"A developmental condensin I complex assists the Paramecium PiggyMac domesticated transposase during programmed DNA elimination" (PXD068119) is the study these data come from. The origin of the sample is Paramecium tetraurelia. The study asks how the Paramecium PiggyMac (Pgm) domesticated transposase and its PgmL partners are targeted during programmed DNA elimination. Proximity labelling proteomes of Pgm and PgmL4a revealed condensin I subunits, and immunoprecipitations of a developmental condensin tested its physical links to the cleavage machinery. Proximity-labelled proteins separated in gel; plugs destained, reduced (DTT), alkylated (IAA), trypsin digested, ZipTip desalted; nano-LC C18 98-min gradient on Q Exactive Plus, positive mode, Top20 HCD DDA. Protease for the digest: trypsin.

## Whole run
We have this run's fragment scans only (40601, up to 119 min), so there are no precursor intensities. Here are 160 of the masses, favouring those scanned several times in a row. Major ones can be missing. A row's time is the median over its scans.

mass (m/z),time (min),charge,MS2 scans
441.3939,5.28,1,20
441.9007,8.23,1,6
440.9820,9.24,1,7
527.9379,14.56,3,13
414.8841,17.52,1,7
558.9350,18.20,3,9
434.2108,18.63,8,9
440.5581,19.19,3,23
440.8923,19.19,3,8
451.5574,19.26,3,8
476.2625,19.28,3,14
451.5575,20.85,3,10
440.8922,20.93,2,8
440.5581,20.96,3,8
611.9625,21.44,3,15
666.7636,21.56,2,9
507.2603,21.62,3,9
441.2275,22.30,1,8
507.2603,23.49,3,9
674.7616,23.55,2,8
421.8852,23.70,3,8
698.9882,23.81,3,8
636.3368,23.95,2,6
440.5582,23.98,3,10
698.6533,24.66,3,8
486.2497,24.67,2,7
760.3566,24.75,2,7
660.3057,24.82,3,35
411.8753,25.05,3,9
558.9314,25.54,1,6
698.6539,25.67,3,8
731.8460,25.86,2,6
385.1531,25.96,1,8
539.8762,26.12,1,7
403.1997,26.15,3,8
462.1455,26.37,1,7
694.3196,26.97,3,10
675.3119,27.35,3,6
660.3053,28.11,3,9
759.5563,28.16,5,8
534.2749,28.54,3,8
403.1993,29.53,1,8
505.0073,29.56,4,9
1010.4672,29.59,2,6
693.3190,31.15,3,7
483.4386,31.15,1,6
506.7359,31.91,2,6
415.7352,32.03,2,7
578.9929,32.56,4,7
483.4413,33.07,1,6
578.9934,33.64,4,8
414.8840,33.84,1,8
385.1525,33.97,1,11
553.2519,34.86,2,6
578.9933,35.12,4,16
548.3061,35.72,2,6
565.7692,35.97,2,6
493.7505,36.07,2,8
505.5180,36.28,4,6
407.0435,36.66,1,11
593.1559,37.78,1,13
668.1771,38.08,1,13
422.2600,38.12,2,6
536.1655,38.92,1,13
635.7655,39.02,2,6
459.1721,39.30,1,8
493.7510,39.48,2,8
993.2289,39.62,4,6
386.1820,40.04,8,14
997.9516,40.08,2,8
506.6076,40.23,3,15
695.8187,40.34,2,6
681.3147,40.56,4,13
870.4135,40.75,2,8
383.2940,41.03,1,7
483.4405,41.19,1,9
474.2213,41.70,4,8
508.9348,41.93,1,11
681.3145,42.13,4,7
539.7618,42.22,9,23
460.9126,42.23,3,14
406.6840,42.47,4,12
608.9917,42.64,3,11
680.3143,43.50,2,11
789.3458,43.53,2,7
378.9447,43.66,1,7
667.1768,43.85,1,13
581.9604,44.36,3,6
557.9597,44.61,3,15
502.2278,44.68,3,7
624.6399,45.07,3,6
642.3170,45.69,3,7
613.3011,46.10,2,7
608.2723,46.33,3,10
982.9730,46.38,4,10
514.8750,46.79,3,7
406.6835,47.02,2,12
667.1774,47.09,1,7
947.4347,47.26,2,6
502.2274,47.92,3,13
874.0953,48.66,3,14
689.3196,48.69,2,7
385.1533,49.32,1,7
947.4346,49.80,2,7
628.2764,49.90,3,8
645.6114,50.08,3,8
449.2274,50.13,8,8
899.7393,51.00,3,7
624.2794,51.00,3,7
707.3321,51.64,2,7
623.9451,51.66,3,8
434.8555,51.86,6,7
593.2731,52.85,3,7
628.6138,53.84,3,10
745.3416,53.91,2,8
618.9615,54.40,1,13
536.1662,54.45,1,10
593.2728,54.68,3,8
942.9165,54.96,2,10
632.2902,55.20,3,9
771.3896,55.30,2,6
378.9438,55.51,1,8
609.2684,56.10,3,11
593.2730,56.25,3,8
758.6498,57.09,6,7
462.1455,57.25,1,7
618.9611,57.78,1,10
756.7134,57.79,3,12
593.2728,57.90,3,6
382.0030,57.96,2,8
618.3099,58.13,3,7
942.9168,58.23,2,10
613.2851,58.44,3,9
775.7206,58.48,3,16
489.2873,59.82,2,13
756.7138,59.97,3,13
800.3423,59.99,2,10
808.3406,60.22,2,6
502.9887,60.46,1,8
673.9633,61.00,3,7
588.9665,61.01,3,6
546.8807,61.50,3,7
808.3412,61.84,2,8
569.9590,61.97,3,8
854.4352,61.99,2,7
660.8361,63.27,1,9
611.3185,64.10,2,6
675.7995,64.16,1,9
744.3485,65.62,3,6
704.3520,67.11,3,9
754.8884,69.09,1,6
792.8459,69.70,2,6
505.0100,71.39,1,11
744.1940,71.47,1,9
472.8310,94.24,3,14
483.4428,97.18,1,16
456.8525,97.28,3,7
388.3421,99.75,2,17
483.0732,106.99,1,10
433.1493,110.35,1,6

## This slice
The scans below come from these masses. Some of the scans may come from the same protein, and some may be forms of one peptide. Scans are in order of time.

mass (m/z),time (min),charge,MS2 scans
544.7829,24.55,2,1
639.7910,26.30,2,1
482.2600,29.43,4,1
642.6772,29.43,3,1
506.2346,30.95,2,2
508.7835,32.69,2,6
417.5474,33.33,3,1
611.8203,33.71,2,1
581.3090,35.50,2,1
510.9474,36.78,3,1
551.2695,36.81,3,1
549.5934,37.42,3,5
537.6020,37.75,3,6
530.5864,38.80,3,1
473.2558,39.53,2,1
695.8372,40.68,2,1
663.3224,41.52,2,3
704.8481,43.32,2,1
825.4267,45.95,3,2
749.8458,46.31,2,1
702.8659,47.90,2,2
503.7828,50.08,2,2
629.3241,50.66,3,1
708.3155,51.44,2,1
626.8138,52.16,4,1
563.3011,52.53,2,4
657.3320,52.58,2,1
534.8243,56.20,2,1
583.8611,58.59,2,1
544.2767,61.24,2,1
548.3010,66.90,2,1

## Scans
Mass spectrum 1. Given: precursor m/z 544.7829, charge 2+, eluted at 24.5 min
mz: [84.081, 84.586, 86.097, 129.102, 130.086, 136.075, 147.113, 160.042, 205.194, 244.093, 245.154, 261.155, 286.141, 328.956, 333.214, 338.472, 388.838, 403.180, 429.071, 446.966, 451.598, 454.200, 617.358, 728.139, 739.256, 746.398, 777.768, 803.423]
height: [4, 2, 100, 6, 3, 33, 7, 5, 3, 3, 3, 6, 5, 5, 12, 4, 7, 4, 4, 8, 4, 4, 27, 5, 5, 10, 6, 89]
Marked peaks:
- immonium K-NH3, 84.081
- immonium L/I, 86.097
- y1-H2O, 129.102
- y1-NH3, 130.086
- y1, 147.113
- internal-GEG, 244.093
- b3, 286.141
- y3, 333.214
- b5-H2O, 454.200
- y6, 617.358
- y7, 746.398
- y8, 803.423
Ranked matches:
1. GDIGEGQVSVK: high
Protein: DNA sliding clamp PCNA (GSPATT00024697001, A0E9J9)

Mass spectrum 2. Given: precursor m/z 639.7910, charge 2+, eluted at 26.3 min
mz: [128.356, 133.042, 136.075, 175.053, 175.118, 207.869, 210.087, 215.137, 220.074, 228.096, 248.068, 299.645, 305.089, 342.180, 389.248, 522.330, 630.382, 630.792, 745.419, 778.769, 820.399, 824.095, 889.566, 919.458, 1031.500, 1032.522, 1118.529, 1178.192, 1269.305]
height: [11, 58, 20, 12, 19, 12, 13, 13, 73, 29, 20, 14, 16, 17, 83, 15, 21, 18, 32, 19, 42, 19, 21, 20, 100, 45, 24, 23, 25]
Marked peaks:
- a1, 133.042
- y1, 175.118
- internal-IT, 215.137
- a2, 220.074
- b2, 248.068
- b3, 305.089
- y3, 389.248
- y5, 630.382
- precursor-H2O++, 630.792
- y6, 745.419
- y9, 1031.500
- y10, 1118.529
Ranked matches:
1. C(cam)SGNDDQITLR: high
Protein: DNA sliding clamp PCNA (GSPATT00024697001, A0E9J9)

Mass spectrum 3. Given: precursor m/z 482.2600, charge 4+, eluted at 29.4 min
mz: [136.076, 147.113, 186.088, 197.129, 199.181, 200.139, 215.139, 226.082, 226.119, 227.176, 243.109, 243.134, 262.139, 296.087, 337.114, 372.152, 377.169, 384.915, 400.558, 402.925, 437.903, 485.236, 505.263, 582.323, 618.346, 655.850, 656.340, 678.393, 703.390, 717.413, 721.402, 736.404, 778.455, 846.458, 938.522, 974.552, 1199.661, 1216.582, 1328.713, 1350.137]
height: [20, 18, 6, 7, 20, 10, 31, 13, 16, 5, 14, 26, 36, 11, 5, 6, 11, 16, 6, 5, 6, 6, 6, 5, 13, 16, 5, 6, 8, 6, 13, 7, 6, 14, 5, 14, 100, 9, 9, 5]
Marked peaks:
- y1, 147.113
- internal-II-CO, 199.181
- internal-EI-CO, 215.139
- b2-NH3, 226.082
- internal-PQ, 226.119
- internal-II, 227.176
- b2, 243.109
- internal-EI, 243.134
- y2, 262.139
- b3, 372.152
- y3, 377.169
- y10+++, 400.558
- b4, 485.236
- y4, 505.263
- internal-PQKEV, 582.323
- y5, 618.346
- y11-H2O++, 655.850
- y11-NH3++, 656.340
- y6, 717.413
- y12++, 721.402
- y7, 846.458
- y8, 974.552
- y10, 1199.661
- y11, 1328.713
Ranked matches:
1. NQEIIEPQKEVLKDDK: high
Protein: Uncharacterized protein (GSPATT00013589001, A0D525)

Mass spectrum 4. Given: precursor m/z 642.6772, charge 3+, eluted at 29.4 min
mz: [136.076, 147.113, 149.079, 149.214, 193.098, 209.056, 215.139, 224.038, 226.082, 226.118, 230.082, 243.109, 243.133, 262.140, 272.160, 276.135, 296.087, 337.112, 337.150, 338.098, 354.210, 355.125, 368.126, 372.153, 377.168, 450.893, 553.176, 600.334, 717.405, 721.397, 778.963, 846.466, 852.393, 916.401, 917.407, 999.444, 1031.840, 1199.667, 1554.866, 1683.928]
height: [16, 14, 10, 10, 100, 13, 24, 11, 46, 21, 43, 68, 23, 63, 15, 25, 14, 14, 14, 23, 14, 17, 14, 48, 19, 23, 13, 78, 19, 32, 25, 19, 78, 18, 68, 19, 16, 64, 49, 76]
The same neutral mass as scan 3, at another charge and at about the same time. Recurring here: scan 3's b3, y1, y2, y3, y6, y7, y10 and y12++.
Marked peaks:
- y1, 147.113
- internal-EI-CO, 215.139
- b2-NH3, 226.082
- internal-PQ, 226.118
- b2, 243.109
- internal-EI, 243.133
- y2, 262.140
- b3-NH3, 355.125
- b3, 372.153
- y3, 377.168
- y10++, 600.334
- y6, 717.405
- y12++, 721.397
- y7, 846.466
- y10, 1199.667
- y13, 1554.866
- y14, 1683.928
Ranked matches:
1. NQEIIEPQKEVLKDDK: high
Protein: Uncharacterized protein (GSPATT00013589001, A0D525)

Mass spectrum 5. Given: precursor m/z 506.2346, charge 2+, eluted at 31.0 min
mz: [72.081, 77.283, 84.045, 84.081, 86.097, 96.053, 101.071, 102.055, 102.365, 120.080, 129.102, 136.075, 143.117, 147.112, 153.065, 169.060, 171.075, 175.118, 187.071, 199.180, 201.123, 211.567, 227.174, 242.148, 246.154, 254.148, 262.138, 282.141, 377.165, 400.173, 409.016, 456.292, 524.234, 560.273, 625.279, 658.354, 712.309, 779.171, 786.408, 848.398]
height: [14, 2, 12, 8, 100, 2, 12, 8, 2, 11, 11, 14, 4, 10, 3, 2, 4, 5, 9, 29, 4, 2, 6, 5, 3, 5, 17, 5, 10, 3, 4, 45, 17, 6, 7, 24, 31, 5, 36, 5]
Marked peaks:
- immonium E-H2O, 84.045
- immonium K-NH3, 84.081
- immonium L/I, 86.097
- a1, 102.055
- immonium F, 120.080
- y1-H2O, 129.102
- y1, 147.112
- b2-H2O, 169.060
- b2, 187.071
- internal-LS, 201.123
- y2, 262.138
- b3-H2O, 282.141
- y3, 377.165
- y4, 524.234
- y5, 625.279
- y6, 712.309
Ranked matches:
1. EGLSTFDDK: high
Protein: Jacalin-type lectin domain-containing protein (GSPATT00010996001, A0CVL1)

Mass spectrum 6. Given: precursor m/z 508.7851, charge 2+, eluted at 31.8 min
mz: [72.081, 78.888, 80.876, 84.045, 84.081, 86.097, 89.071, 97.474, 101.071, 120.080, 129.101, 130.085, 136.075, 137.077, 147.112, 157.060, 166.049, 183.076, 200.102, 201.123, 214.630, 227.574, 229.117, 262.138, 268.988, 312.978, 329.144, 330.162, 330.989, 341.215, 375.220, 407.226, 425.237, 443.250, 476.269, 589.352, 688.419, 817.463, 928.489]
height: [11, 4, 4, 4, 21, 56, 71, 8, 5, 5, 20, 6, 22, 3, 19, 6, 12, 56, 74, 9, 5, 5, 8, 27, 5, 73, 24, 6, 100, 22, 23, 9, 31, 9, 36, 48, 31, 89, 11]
Marked peaks:
- immonium V, 72.081
- immonium E-H2O, 84.045
- immonium K-NH3, 84.081
- immonium L/I, 86.097
- immonium Q, 101.071
- y1-H2O, 129.101
- y1-NH3, 130.085
- y1, 147.112
- b2-NH3, 183.076
- b2, 200.102
- internal-EV-CO, 201.123
- internal-EV, 229.117
- y2, 262.138
- b3, 329.144
- internal-TID, 330.162
- y3, 375.220
- internal-EVLT, 443.250
- y4, 476.269
- y5, 589.352
- y6, 688.419
- y7, 817.463
- y8-NH3, 928.489
Ranked matches:
1. AQEVLTIDK: high
Protein: Uncharacterized protein (GSPATT00013589001, A0D525)

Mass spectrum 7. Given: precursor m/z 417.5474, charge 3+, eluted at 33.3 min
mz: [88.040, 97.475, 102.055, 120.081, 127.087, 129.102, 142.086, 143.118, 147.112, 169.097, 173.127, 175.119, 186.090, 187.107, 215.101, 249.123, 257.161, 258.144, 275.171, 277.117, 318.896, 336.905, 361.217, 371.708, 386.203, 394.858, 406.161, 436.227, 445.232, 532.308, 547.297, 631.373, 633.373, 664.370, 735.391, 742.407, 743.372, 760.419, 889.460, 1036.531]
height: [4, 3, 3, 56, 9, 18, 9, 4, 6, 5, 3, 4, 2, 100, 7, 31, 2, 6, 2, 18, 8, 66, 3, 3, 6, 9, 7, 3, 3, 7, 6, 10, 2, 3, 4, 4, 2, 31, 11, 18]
Marked peaks:
- a1, 88.040
- immonium E, 102.055
- immonium F, 120.081
- y1-H2O, 129.102
- y1, 147.112
- a2, 187.107
- b2, 215.101
- internal-FE-CO, 249.123
- y2-H2O, 257.161
- y2-NH3, 258.144
- y2, 275.171
- internal-FE, 277.117
- y6-H2O++, 371.708
- y3-H2O, 386.203
- internal-FEE, 406.161
- y7-H2O++, 436.227
- y7++, 445.232
- y4, 532.308
- y5, 631.373
- y6-H2O, 742.407
- y6, 760.419
- y7, 889.460
- y8, 1036.531
Ranked matches:
1. DVFEEVKEQK: high
Protein: Uncharacterized protein (GSPATT00013589001, A0D525)

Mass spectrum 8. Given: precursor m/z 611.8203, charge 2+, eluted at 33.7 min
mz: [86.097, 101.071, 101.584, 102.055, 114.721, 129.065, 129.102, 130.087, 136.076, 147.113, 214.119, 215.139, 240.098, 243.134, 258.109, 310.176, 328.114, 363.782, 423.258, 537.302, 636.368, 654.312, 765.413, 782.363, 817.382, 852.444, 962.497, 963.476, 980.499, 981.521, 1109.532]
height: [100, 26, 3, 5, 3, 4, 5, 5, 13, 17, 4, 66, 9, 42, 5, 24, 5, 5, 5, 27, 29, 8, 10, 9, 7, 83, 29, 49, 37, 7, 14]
Marked peaks:
- immonium L/I, 86.097
- immonium Q, 101.071
- immonium E, 102.055
- y1-H2O, 129.102
- y1-NH3, 130.087
- immonium Y, 136.076
- y1, 147.113
- internal-VN, 214.119
- a2, 215.139
- internal-EQ-H2O, 240.098
- b2, 243.134
- internal-EQ, 258.109
- y2, 310.176
- y3, 423.258
- y4, 537.302
- y5, 636.368
- y6, 765.413
- b7-H2O, 782.363
- y7, 852.444
- y8-H2O, 962.497
- y8-NH3, 963.476
- y8, 980.499
- y9, 1109.532
Ranked matches:
1. IEQSEVNLYK: high
Protein: Uncharacterized protein (GSPATT00034480001, A0C2I5)

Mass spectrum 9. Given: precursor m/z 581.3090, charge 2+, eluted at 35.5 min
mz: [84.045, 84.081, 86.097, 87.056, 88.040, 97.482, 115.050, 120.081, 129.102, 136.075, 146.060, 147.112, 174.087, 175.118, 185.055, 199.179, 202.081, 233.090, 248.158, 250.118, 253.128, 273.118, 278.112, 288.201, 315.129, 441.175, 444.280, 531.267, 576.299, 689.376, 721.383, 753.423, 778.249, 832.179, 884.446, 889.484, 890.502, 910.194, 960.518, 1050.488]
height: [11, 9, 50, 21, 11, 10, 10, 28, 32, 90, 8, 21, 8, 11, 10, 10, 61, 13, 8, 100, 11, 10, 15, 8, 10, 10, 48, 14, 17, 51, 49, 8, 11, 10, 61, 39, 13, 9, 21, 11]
Marked peaks:
- immonium E-H2O, 84.045
- immonium K-NH3, 84.081
- immonium L/I, 86.097
- immonium N, 87.056
- y1-H2O, 129.102
- y1, 147.112
- a2, 174.087
- b2-NH3, 185.055
- b2, 202.081
- b3, 273.118
- y5, 576.299
- y6, 689.376
- y8, 889.484
- y9, 960.518
Ranked matches:
1. SNASLLSNVEK: high
Protein: G-patch domain-containing protein (GSPATT00026972001, A0EH57)
Likely co-fragmented peptide: NYYYNPVTK/2 at m/z 581.28, with y2 248.158, b2 278.112, b3 441.175, y4 444.280, y6 721.383, y7 884.446

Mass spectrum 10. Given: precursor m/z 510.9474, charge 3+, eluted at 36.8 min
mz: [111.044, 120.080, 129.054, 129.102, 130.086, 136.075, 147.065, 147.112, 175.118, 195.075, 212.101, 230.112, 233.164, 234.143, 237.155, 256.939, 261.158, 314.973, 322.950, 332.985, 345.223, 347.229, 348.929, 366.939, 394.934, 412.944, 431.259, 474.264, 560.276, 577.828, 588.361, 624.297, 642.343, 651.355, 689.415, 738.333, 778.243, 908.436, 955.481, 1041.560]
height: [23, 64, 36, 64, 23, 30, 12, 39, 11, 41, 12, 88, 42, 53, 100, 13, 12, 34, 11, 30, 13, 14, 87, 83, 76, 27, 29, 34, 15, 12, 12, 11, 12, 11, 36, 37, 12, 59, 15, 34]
Marked peaks:
- immonium F, 120.080
- y1-H2O, 129.102
- y1-NH3, 130.086
- y1, 147.112
- b2-H2O, 212.101
- b2, 230.112
- y2, 234.143
- y3, 347.229
- y10++, 577.828
- y5, 588.361
- y11++, 651.355
- y6, 689.415
- y9, 1041.560
Ranked matches:
1. TQFLTNHTQLISK: high
Protein: Transmembrane protein (GSPATT00023776001, A0E6Y1)

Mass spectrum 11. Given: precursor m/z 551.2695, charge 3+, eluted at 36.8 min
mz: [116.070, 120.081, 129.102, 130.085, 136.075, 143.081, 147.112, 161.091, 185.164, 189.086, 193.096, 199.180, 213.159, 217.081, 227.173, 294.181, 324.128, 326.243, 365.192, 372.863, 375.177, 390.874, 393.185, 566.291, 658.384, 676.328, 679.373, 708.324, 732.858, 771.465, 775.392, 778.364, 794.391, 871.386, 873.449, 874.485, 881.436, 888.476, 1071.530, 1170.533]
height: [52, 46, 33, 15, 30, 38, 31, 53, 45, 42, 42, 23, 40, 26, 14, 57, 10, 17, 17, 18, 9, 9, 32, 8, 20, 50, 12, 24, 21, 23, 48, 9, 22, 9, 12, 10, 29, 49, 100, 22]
Marked peaks:
- immonium F, 120.081
- y1-H2O, 129.102
- y1-NH3, 130.085
- immonium Y, 136.075
- y1, 147.112
- a2, 161.091
- b2, 189.086
- y2, 294.181
- internal-PASH, 393.185
- y9, 1071.530
Ranked matches:
1. STPASHPTYTSLDFK: fairly high
Protein: Uncharacterized protein (GSPATT00016601001, A0DFH1)

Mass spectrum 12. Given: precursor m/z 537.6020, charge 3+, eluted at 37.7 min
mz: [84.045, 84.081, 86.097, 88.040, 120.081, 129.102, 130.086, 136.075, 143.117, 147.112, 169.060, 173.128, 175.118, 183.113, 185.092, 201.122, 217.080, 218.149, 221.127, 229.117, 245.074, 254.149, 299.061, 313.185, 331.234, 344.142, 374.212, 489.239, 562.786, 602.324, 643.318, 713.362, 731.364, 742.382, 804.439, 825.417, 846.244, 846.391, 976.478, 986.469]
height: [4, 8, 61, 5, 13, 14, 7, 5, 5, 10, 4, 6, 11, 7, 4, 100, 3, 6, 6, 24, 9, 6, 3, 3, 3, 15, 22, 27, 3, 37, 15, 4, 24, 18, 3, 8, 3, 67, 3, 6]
Marked peaks:
- immonium E-H2O, 84.045
- immonium K-NH3, 84.081
- immonium L/I, 86.097
- immonium D, 88.040
- immonium F, 120.081
- y1-H2O, 129.102
- y1-NH3, 130.086
- y1, 147.112
- b2-H2O, 169.060
- y2-NH3, 201.122
- y2, 218.149
- y3, 331.234
- y7, 804.439
- y8, 976.478
Ranked matches:
1. EGLSTFD(cam)DKTELAK: very low
Protein: Jacalin-type lectin domain-containing protein (GSPATT00010996001, A0CVL1), if the peptide is right

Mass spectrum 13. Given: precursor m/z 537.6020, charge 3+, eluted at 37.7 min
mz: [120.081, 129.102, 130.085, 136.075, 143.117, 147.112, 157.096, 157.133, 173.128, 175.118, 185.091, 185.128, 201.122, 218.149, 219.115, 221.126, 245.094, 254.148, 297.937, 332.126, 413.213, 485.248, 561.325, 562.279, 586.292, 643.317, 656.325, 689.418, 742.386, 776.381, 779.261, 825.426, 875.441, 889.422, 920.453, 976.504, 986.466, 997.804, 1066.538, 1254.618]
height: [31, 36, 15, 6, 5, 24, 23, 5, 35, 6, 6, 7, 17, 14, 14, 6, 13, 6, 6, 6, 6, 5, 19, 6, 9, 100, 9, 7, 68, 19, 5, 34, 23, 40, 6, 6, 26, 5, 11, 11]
Marked peaks:
- immonium F, 120.081
- y1-H2O, 129.102
- y1-NH3, 130.085
- y1, 147.112
- y2-NH3, 201.122
- y2, 218.149
- y5, 561.325
- y9++, 562.279
- y11++, 656.325
- y6, 689.418
- y8, 976.504
Ranked matches:
1. EGLSTFDD(cam)KTELAK: very low
2. EGLSTFD(cam)DKTELAK: very low
Localization is not certain.
Protein: Jacalin-type lectin domain-containing protein (GSPATT00010996001, A0CVL1), if the peptide is right

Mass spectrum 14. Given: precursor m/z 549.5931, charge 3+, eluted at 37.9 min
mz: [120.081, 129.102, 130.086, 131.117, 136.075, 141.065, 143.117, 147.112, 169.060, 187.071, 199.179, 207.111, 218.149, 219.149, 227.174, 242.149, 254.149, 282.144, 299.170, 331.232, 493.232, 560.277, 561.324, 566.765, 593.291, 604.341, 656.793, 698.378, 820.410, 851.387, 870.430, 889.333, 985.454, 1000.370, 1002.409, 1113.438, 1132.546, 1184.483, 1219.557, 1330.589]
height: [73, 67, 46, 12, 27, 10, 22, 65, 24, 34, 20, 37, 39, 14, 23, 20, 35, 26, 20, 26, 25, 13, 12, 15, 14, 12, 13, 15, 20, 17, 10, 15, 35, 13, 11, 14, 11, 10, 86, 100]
Marked peaks:
- immonium F, 120.081
- y1-H2O, 129.102
- y1-NH3, 130.086
- y1, 147.112
- b2-H2O, 169.060
- b2, 187.071
- y2, 218.149
- internal-LQ, 242.149
- b3-H2O, 282.144
- internal-GLQ, 299.170
- y3, 331.232
- y8++, 493.232
- y5, 561.324
- y9++, 566.765
- y6, 698.378
- y7, 870.430
- y8, 985.454
- y10, 1219.557
- y11-NH3, 1330.589
Ranked matches:
1. EGLQSFDD(cam)HTELAK: medium
2. EGLQSFDDH(cam)TELAK: very low
Localization is not certain.
Protein: a variant or close relative of Jacalin-type lectin domain-containing protein (GSPATT00010996001, A0CVL1), if the peptide is right

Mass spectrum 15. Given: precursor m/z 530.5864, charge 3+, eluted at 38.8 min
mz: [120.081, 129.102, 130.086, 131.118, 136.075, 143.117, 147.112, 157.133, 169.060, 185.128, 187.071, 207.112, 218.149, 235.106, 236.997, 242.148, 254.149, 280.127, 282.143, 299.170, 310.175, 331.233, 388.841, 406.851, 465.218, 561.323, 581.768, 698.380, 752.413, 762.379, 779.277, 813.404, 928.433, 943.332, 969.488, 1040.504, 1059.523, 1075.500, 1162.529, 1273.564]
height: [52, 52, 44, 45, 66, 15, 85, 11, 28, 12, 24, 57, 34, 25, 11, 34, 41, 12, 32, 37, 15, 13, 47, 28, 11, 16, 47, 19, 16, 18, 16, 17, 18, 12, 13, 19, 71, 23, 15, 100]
Marked peaks:
- immonium F, 120.081
- y1-H2O, 129.102
- y1-NH3, 130.086
- y1, 147.112
- internal-LA-CO, 157.133
- b2-H2O, 169.060
- internal-LA, 185.128
- b2, 187.071
- internal-SF-CO, 207.112
- y2, 218.149
- internal-SF, 235.106
- internal-LQ, 242.148
- b3-H2O, 282.143
- internal-GLQ, 299.170
- y3, 331.233
- y5, 561.323
- y10++, 581.768
- y6, 698.380
- y7, 813.404
- y8, 928.433
- y9, 1075.500
- y10, 1162.529
- y11-NH3, 1273.564
Ranked matches:
1. EGLQSFDDHTELAK: high
Protein: a variant or close relative of Jacalin-type lectin domain-containing protein (GSPATT00010996001, A0CVL1)

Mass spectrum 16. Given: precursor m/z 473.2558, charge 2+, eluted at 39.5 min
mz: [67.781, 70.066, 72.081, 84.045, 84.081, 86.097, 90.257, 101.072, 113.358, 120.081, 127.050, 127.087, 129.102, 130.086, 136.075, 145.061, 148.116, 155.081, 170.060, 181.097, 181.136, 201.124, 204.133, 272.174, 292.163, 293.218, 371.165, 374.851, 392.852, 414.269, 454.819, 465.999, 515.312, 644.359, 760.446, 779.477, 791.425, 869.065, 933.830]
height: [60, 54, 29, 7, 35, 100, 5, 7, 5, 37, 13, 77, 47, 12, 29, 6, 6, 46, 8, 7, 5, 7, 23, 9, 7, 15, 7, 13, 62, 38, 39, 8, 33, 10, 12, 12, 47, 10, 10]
Marked peaks:
- immonium P, 70.066
- immonium E-H2O, 84.045
- immonium K-NH3, 84.081
- immonium L/I, 86.097
- immonium F, 120.081
- a2, 127.087
- y1-H2O, 129.102
- y1-NH3, 130.086
- b2, 155.081
- y2, 204.133
- y4, 414.269
- y5, 515.312
- y6, 644.359
- y7, 791.425
Ranked matches:
1. GPFETPIGK: high
Protein: Isopropylmalate dehydrogenase-like domain-containing protein (GSPATT00025896001, A0EE35)

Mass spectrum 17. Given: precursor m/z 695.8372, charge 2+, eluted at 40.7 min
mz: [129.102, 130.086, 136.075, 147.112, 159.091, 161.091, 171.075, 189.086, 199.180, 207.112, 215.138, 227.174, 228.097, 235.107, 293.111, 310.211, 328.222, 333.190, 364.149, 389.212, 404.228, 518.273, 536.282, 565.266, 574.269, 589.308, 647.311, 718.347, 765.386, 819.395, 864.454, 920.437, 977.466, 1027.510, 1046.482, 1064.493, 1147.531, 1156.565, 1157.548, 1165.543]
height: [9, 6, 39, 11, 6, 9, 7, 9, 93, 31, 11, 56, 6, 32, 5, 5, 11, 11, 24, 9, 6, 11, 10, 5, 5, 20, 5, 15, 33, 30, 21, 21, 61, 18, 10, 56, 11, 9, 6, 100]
Marked peaks:
- y1-H2O, 129.102
- y1-NH3, 130.086
- immonium Y, 136.075
- y1, 147.112
- a2, 207.112
- b2, 235.107
- b3, 364.149
- y3, 389.212
- y4-H2O, 518.273
- y4, 536.282
- y5-NH3, 647.311
- y6, 765.386
- y7, 864.454
- y8, 1027.510
- y9, 1156.565
Ranked matches:
1. YAEYVTQFNQK: high
Protein: Uncharacterized protein (GSPATT00012836001, A0D2R1)

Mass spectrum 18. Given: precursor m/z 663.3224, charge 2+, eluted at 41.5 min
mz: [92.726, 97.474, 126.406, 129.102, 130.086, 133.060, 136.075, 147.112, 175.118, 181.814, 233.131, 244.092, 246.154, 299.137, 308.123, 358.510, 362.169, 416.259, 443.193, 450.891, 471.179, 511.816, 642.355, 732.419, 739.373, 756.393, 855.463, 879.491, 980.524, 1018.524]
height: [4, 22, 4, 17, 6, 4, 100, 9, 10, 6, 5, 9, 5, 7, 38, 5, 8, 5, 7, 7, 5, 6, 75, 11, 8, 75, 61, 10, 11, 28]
Marked peaks:
- immonium Y, 136.075
- y1, 175.118
- y2, 246.154
- b3, 308.123
- y4, 416.259
- a4, 443.193
- b4, 471.179
- y6, 642.355
- y7-NH3, 739.373
- y7, 756.393
- y8, 855.463
- y9, 1018.524
Ranked matches:
1. SGYYVNPEAVAR: fairly high
Protein: a variant or close relative of Acyl carrier protein (GSPATT00036382001, A0C8X9)

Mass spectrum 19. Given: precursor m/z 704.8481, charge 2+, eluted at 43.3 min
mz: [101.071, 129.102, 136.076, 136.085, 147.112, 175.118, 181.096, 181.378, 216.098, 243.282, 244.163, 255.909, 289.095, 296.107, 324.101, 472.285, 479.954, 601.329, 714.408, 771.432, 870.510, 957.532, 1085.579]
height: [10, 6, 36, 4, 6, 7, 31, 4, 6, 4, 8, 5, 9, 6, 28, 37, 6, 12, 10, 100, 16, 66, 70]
Marked peaks:
- immonium Q, 101.071
- immonium Y, 136.076
- y1, 175.118
- internal-QS, 216.098
- internal-C(cam)Q, 289.095
- a2, 296.107
- b2, 324.101
- y4, 472.285
- y5, 601.329
- y6, 714.408
- y7, 771.432
- y8, 870.510
- y9, 957.532
- y10, 1085.579
Ranked matches:
1. YC(cam)QSVGIEPSLR: high
Protein: glutamate dehydrogenase [NAD(P)(+)] (GSPATT00015600001, A0DCF5)

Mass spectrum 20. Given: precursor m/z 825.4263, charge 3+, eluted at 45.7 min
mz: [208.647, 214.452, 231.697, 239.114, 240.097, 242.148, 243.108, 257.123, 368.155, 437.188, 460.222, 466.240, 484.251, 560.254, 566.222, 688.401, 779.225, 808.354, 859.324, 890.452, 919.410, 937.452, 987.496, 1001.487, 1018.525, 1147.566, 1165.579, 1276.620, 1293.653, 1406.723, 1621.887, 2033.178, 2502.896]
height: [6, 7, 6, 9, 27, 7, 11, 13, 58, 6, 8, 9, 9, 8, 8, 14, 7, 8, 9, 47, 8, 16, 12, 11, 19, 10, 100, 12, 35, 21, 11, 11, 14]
Marked peaks:
- b2-H2O, 239.114
- b2-NH3, 240.097
- internal-LQ, 242.148
- internal-QN, 243.108
- b2, 257.123
- b3-NH3, 368.155
- b4-H2O, 466.240
- b4, 484.251
- y6, 688.401
- y8, 890.452
- b8-H2O, 937.452
- y17-NH3++, 987.496
- y9-NH3, 1001.487
- y9, 1018.525
- y10-H2O, 1147.566
- y10, 1165.579
- y11-NH3, 1276.620
- y11, 1293.653
- y12, 1406.723
Ranked matches:
1. QQQVQNQTLLQFQSDQGDKIK: fairly high
Protein: Uncharacterized protein (GSPATT00013589001, A0D525)

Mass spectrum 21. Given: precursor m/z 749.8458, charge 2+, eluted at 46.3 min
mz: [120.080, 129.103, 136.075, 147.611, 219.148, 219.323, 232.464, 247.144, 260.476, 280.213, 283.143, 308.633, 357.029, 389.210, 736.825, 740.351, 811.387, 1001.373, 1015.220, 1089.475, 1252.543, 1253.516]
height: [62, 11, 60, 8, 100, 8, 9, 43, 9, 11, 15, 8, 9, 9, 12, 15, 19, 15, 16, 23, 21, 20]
Marked peaks:
- immonium F, 120.080
- y1-H2O, 129.103
- immonium Y, 136.075
- a2, 219.148
- b2, 247.144
- y3, 389.210
- y6, 740.351
- y7, 811.387
- y9, 1089.475
- y10, 1252.543
Ranked matches:
1. VFYDYATSYQNK: fairly high
Protein: Uncharacterized protein (GSPATT00034480001, A0C2I5)

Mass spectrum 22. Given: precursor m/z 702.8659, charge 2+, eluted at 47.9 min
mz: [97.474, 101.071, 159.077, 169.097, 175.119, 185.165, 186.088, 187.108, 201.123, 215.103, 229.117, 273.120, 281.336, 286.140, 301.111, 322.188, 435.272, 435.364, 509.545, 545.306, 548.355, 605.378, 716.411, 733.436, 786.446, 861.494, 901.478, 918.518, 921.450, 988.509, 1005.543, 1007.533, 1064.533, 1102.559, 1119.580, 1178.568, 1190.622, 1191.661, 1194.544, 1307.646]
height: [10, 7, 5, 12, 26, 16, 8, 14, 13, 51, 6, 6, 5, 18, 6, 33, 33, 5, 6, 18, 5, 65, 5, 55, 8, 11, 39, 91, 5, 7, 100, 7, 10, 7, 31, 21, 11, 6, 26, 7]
Marked peaks:
- immonium Q, 101.071
- y1, 175.119
- internal-AN, 186.088
- a2, 187.108
- b2, 215.103
- internal-ANS, 273.120
- b3, 286.140
- y2, 322.188
- y3, 435.272
- y4, 548.355
- y5, 605.378
- y6-NH3, 716.411
- y6, 733.436
- y7, 861.494
- y8, 918.518
- y9, 1005.543
- y10-NH3, 1102.559
- y11, 1190.622
Ranked matches:
1. VDANSGQQGLLFR: high
Protein: Cilia- and flagella-associated protein 299 (GSPATT00029975001, A0BLC6)

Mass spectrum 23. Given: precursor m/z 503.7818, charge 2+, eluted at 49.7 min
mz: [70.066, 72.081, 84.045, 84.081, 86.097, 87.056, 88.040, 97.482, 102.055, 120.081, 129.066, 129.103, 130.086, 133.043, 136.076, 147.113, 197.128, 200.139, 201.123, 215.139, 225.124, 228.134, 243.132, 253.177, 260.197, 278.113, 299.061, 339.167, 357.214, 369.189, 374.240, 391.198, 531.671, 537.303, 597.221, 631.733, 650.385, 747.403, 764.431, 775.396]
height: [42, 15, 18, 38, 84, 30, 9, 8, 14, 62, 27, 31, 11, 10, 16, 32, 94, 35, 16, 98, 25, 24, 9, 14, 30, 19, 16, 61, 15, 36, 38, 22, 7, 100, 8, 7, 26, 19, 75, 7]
Marked peaks:
- immonium E-H2O, 84.045
- immonium K-NH3, 84.081
- immonium L/I, 86.097
- immonium N, 87.056
- a1, 102.055
- y1-H2O, 129.103
- y1-NH3, 130.086
- immonium Y, 136.076
- y1, 147.113
- internal-IN-CO, 200.139
- a2, 215.139
- b2-H2O, 225.124
- internal-IN, 228.134
- b2, 243.132
- y2, 260.197
- internal-YN, 278.113
- b3-H2O, 339.167
- y3-NH3, 357.214
- y3, 374.240
- internal-NLY, 391.198
- y4, 537.303
- y5, 650.385
- y6-NH3, 747.403
- y6, 764.431
Ranked matches:
1. EINLYNLK: high
Protein: Proteasome subunit beta (GSPATT00011267001, A0CXW8)

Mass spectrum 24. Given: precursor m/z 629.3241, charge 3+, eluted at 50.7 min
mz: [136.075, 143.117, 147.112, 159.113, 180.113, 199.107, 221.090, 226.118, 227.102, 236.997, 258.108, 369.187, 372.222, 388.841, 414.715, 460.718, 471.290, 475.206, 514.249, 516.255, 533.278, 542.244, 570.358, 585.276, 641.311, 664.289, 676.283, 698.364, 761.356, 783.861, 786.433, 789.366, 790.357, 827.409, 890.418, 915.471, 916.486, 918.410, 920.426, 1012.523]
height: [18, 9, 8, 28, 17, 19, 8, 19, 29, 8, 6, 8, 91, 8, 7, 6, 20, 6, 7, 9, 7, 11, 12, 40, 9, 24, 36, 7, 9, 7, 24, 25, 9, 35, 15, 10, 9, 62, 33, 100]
Marked peaks:
- immonium Y, 136.075
- y1, 147.112
- a2, 159.113
- internal-EP-CO, 199.107
- internal-GY, 221.090
- b3-H2O, 226.118
- internal-EP, 227.102
- internal-QE, 258.108
- y3, 372.222
- y4, 471.290
- internal-PESEV, 542.244
- y5, 570.358
- internal-PESEVV, 641.311
- b6, 664.289
- y7, 786.433
- y8, 915.471
- y9, 1012.523
Ranked matches:
1. SVGYQEPLPESEVVPQK: high
Protein: DNA/RNA-binding protein Alba-like domain-containing protein (GSPATT00000661001, A0CJI3)

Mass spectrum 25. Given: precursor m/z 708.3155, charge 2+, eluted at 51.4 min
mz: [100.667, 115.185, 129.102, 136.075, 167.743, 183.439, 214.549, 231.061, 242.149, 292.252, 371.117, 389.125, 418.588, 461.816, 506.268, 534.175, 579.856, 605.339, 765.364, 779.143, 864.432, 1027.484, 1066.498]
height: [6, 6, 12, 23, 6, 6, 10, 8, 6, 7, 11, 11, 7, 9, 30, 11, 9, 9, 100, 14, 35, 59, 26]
Marked peaks:
- immonium Y, 136.075
- b2, 231.061
- b4-H2O, 371.117
- b4, 389.125
- y4, 506.268
- b5-H2O, 534.175
- y5, 605.339
- y6, 765.364
- y7, 864.432
- y8, 1027.484
Ranked matches:
1. DDGTYVC(cam)VPAYR: high
Protein: glutamate dehydrogenase [NAD(P)(+)] (GSPATT00015600001, A0DCF5)

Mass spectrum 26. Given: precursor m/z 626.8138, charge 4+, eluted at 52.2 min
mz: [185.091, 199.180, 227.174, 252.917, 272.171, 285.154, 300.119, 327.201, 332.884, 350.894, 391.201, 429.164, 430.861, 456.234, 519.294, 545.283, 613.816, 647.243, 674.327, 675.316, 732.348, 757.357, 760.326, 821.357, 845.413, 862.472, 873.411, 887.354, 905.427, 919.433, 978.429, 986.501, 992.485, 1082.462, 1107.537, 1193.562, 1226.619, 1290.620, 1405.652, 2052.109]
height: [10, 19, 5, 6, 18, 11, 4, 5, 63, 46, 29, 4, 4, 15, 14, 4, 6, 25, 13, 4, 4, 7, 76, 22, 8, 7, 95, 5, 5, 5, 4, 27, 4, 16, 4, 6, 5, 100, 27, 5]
Marked peaks:
- internal-PS, 185.091
- internal-LI-CO, 199.180
- internal-LI, 227.174
- internal-DPS, 300.119
- y3-CH4SO, 327.201
- y3, 391.201
- y4, 519.294
- b5, 647.243
- b13++, 757.357
- b6, 760.326
- a7, 845.413
- y7, 862.472
- b7, 873.411
- b8, 986.501
- y10, 1193.562
- y11-CH4SO, 1226.619
- y11, 1290.620
- y12, 1405.652
Ranked matches:
1. KNDC(cam)ELILIDPSDETEIKPM(ox)K: high
Protein: Uncharacterized protein (GSPATT00013589001, A0D525)

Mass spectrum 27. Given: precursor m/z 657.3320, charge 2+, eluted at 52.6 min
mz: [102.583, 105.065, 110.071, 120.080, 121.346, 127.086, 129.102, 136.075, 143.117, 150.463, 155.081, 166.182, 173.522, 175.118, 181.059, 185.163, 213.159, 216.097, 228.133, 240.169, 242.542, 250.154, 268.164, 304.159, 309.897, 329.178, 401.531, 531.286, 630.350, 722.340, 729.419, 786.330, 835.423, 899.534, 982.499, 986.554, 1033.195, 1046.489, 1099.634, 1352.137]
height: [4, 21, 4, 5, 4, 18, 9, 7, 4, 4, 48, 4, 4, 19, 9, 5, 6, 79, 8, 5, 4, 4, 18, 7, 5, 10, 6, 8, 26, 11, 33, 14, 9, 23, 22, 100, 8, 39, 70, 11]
Marked peaks:
- immonium F, 120.080
- a2, 127.086
- immonium Y, 136.075
- b2, 155.081
- y1, 175.118
- a3, 240.169
- b3-H2O, 250.154
- b3, 268.164
- y6-CH4SO, 722.340
- y7-CH4SO, 835.423
- y8, 1046.489
Ranked matches:
1. GPIFIEAM(ox)TYR: fairly high
Protein: Pyruvate dehydrogenase E1 component subunit alpha (GSPATT00036529001, A0CAD2)
Likely co-fragmented peptide: SQLSGLVVQVER/2 at m/z 657.87, with b2 216.097, y2 304.159, b3 329.178, y4 531.286, y5 630.350, y6 729.419, y9 986.554, y10 1099.634

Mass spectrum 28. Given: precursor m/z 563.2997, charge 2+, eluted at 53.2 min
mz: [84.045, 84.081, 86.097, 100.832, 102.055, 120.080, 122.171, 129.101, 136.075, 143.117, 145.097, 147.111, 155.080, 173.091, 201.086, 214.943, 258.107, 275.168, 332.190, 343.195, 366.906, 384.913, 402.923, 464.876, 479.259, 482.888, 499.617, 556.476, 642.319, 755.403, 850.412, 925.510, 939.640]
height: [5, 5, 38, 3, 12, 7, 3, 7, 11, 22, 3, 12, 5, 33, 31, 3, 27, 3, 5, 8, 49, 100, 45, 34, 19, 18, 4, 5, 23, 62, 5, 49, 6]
Marked peaks:
- immonium E-H2O, 84.045
- immonium K-NH3, 84.081
- immonium L/I, 86.097
- immonium E, 102.055
- immonium F, 120.080
- y1-H2O, 129.101
- immonium Y, 136.075
- y1, 147.111
- a2, 173.091
- b2, 201.086
- b3, 258.107
- y2, 275.168
- y3, 332.190
- y4, 479.259
- y5, 642.319
- y6, 755.403
- y8, 925.510
Ranked matches:
1. AEGILYFGQK: high
Protein: Enoyl reductase (ER) domain-containing protein (GSPATT00018300001, A0DM15)

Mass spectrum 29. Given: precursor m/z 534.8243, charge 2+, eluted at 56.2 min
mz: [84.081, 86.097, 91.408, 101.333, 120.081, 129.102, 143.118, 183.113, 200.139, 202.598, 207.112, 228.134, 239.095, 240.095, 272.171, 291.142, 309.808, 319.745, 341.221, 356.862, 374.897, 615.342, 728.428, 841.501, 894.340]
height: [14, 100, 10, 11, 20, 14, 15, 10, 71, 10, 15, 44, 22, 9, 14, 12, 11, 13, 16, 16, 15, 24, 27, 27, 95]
Marked peaks:
- immonium L/I, 86.097
- a2, 200.139
- b2, 228.134
- y2, 272.171
- b3, 341.221
- y5, 615.342
- y6, 728.428
- y7, 841.501
Ranked matches:
1. NILITIEPR: high
Protein: Phosphatidylinositol-specific phospholipase C X domain-containing protein (GSPATT00031030001, A0BQI4)

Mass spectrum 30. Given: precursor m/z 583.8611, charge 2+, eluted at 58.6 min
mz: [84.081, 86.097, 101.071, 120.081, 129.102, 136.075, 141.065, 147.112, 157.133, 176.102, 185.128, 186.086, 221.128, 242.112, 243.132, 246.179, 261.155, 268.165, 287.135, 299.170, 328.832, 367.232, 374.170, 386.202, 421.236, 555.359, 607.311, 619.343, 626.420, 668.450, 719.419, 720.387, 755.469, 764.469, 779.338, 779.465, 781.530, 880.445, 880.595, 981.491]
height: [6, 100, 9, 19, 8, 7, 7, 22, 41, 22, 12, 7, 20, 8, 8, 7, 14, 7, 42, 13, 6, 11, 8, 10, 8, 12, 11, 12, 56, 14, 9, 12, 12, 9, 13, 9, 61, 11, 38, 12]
Marked peaks:
- immonium K-NH3, 84.081
- immonium L/I, 86.097
- a1, 101.071
- y1-H2O, 129.102
- y1, 147.112
- b2, 186.086
- y2, 246.179
- b3, 299.170
- y6, 626.420
- b7-NH3, 720.387
- y7, 755.469
Ranked matches:
1. QGILEPVIAVK: high
Protein: G-patch domain-containing protein (GSPATT00026972001, A0EH57)

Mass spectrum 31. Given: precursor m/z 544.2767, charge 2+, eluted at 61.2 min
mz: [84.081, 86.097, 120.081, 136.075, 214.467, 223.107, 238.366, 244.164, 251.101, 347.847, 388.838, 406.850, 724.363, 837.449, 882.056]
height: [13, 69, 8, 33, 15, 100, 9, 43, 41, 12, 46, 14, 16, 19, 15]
Marked peaks:
- immonium K-NH3, 84.081
- immonium L/I, 86.097
- immonium F, 120.081
- immonium Y, 136.075
- a2, 223.107
- y2, 244.164
- b2, 251.101
- y6, 724.363
- y7, 837.449
Ranked matches:
1. SYIFEGFPK: fairly high
Protein: Uncharacterized protein (GSPATT00019800001, A0DSU0)

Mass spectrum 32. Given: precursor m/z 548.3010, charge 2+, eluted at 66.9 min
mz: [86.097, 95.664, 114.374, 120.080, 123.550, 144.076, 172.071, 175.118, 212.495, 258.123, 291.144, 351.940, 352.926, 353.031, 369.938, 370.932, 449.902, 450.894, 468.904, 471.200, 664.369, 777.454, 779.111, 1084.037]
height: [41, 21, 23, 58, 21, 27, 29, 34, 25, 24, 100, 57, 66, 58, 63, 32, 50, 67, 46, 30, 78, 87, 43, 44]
Marked peaks: none made
Ranked matches: unidentified

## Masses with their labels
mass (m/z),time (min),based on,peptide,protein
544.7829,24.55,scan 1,GDIGEGQVSVK,DNA sliding clamp PCNA (A0E9J9)
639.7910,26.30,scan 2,C(cam)SGNDDQITLR,DNA sliding clamp PCNA (A0E9J9)
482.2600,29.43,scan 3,NQEIIEPQKEVLKDDK,Uncharacterized protein (A0D525)
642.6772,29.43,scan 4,NQEIIEPQKEVLKDDK,Uncharacterized protein (A0D525)
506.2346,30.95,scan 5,EGLSTFDDK,Jacalin-type lectin domain-containing protein (A0CVL1)
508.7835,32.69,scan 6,AQEVLTIDK,Uncharacterized protein (A0D525)
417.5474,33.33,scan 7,DVFEEVKEQK,Uncharacterized protein (A0D525)
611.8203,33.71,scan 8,IEQSEVNLYK,Uncharacterized protein (A0C2I5)
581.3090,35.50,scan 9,SNASLLSNVEK,G-patch domain-containing protein (A0EH57)
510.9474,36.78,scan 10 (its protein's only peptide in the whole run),TQFLTNHTQLISK,Transmembrane protein (A0E6Y1) (rests on one peptide)
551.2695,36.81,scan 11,STPASHPTYTSLDFK,Uncharacterized protein (A0DFH1)
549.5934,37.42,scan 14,EGLQSFDD(cam)HTELAK (uncertain),"a variant or close relative of Jacalin-type lectin domain-containing protein (A0CVL1), if the peptide is right"
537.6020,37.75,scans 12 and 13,EGLSTFDD(cam)KTELAK (only a guess),"Jacalin-type lectin domain-containing protein (A0CVL1), if the peptide is right"
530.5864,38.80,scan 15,EGLQSFDDHTELAK,a variant or close relative of Jacalin-type lectin domain-containing protein (A0CVL1)
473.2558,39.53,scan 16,GPFETPIGK,Isopropylmalate dehydrogenase-like domain-containing protein (A0EE35)
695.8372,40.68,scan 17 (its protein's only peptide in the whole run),YAEYVTQFNQK,Uncharacterized protein (A0D2R1) (rests on one peptide)
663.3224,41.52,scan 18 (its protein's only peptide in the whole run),SGYYVNPEAVAR,a variant or close relative of Acyl carrier protein (A0C8X9) (rests on one peptide)
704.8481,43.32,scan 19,YC(cam)QSVGIEPSLR,glutamate dehydrogenase [NAD(P)(+)] (A0DCF5)
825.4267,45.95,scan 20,QQQVQNQTLLQFQSDQGDKIK,Uncharacterized protein (A0D525)
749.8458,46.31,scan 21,VFYDYATSYQNK,Uncharacterized protein (A0C2I5)
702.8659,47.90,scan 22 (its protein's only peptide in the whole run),VDANSGQQGLLFR,Cilia- and flagella-associated protein 299 (A0BLC6) (rests on one peptide)
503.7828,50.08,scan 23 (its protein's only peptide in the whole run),EINLYNLK,Proteasome subunit beta (A0CXW8) (rests on one peptide)
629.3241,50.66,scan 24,SVGYQEPLPESEVVPQK,DNA/RNA-binding protein Alba-like domain-containing protein (A0CJI3)
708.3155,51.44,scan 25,DDGTYVC(cam)VPAYR,glutamate dehydrogenase [NAD(P)(+)] (A0DCF5)
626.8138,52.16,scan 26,KNDC(cam)ELILIDPSDETEIKPM(ox)K,Uncharacterized protein (A0D525)
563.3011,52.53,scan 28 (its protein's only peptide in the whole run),AEGILYFGQK,Enoyl reductase (ER) domain-containing protein (A0DM15) (rests on one peptide)
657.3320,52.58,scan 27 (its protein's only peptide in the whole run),GPIFIEAM(ox)TYR,Pyruvate dehydrogenase E1 component subunit alpha (A0CAD2) (rests on one peptide)
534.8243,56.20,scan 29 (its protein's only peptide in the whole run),NILITIEPR,Phosphatidylinositol-specific phospholipase C X domain-containing protein (A0BQI4) (rests on one peptide)
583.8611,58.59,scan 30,QGILEPVIAVK,G-patch domain-containing protein (A0EH57)
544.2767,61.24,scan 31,SYIFEGFPK,Uncharacterized protein (A0DSU0)
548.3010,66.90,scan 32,unknown,-

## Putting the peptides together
- Scans 1 and 2: 2 peptides of DNA sliding clamp PCNA (GSPATT00024697001, A0E9J9). These scans cover residues 81-91 and 172-182 of its 259 residues.
- Scans 3, 4, 6, 7, 20 and 26: 5 peptides of Uncharacterized protein (GSPATT00013589001, A0D525). These scans cover residues 5-25, 175-195, 288-303, 308-317 and 378-386 of its 472 residues.
- Scans 5 and 15: 2 peptides of Jacalin-type lectin domain-containing protein (GSPATT00010996001, A0CVL1) or of its close relatives. Scans 12, 13 and 14 may belong here too.
- Scans 8 and 21: 2 peptides of Uncharacterized protein (GSPATT00034480001, A0C2I5). These scans cover residues 80-89 and 147-158 of its 220 residues.
- Scans 9 and 30: 2 peptides of G-patch domain-containing protein (GSPATT00026972001, A0EH57). These scans cover residues 96-106 and 282-292 of its 855 residues.
- Scans 19 and 25: 2 peptides of glutamate dehydrogenase [NAD(P)(+)] (GSPATT00015600001, A0DCF5). These scans cover residues 67-78 and 231-242 of its 275 residues.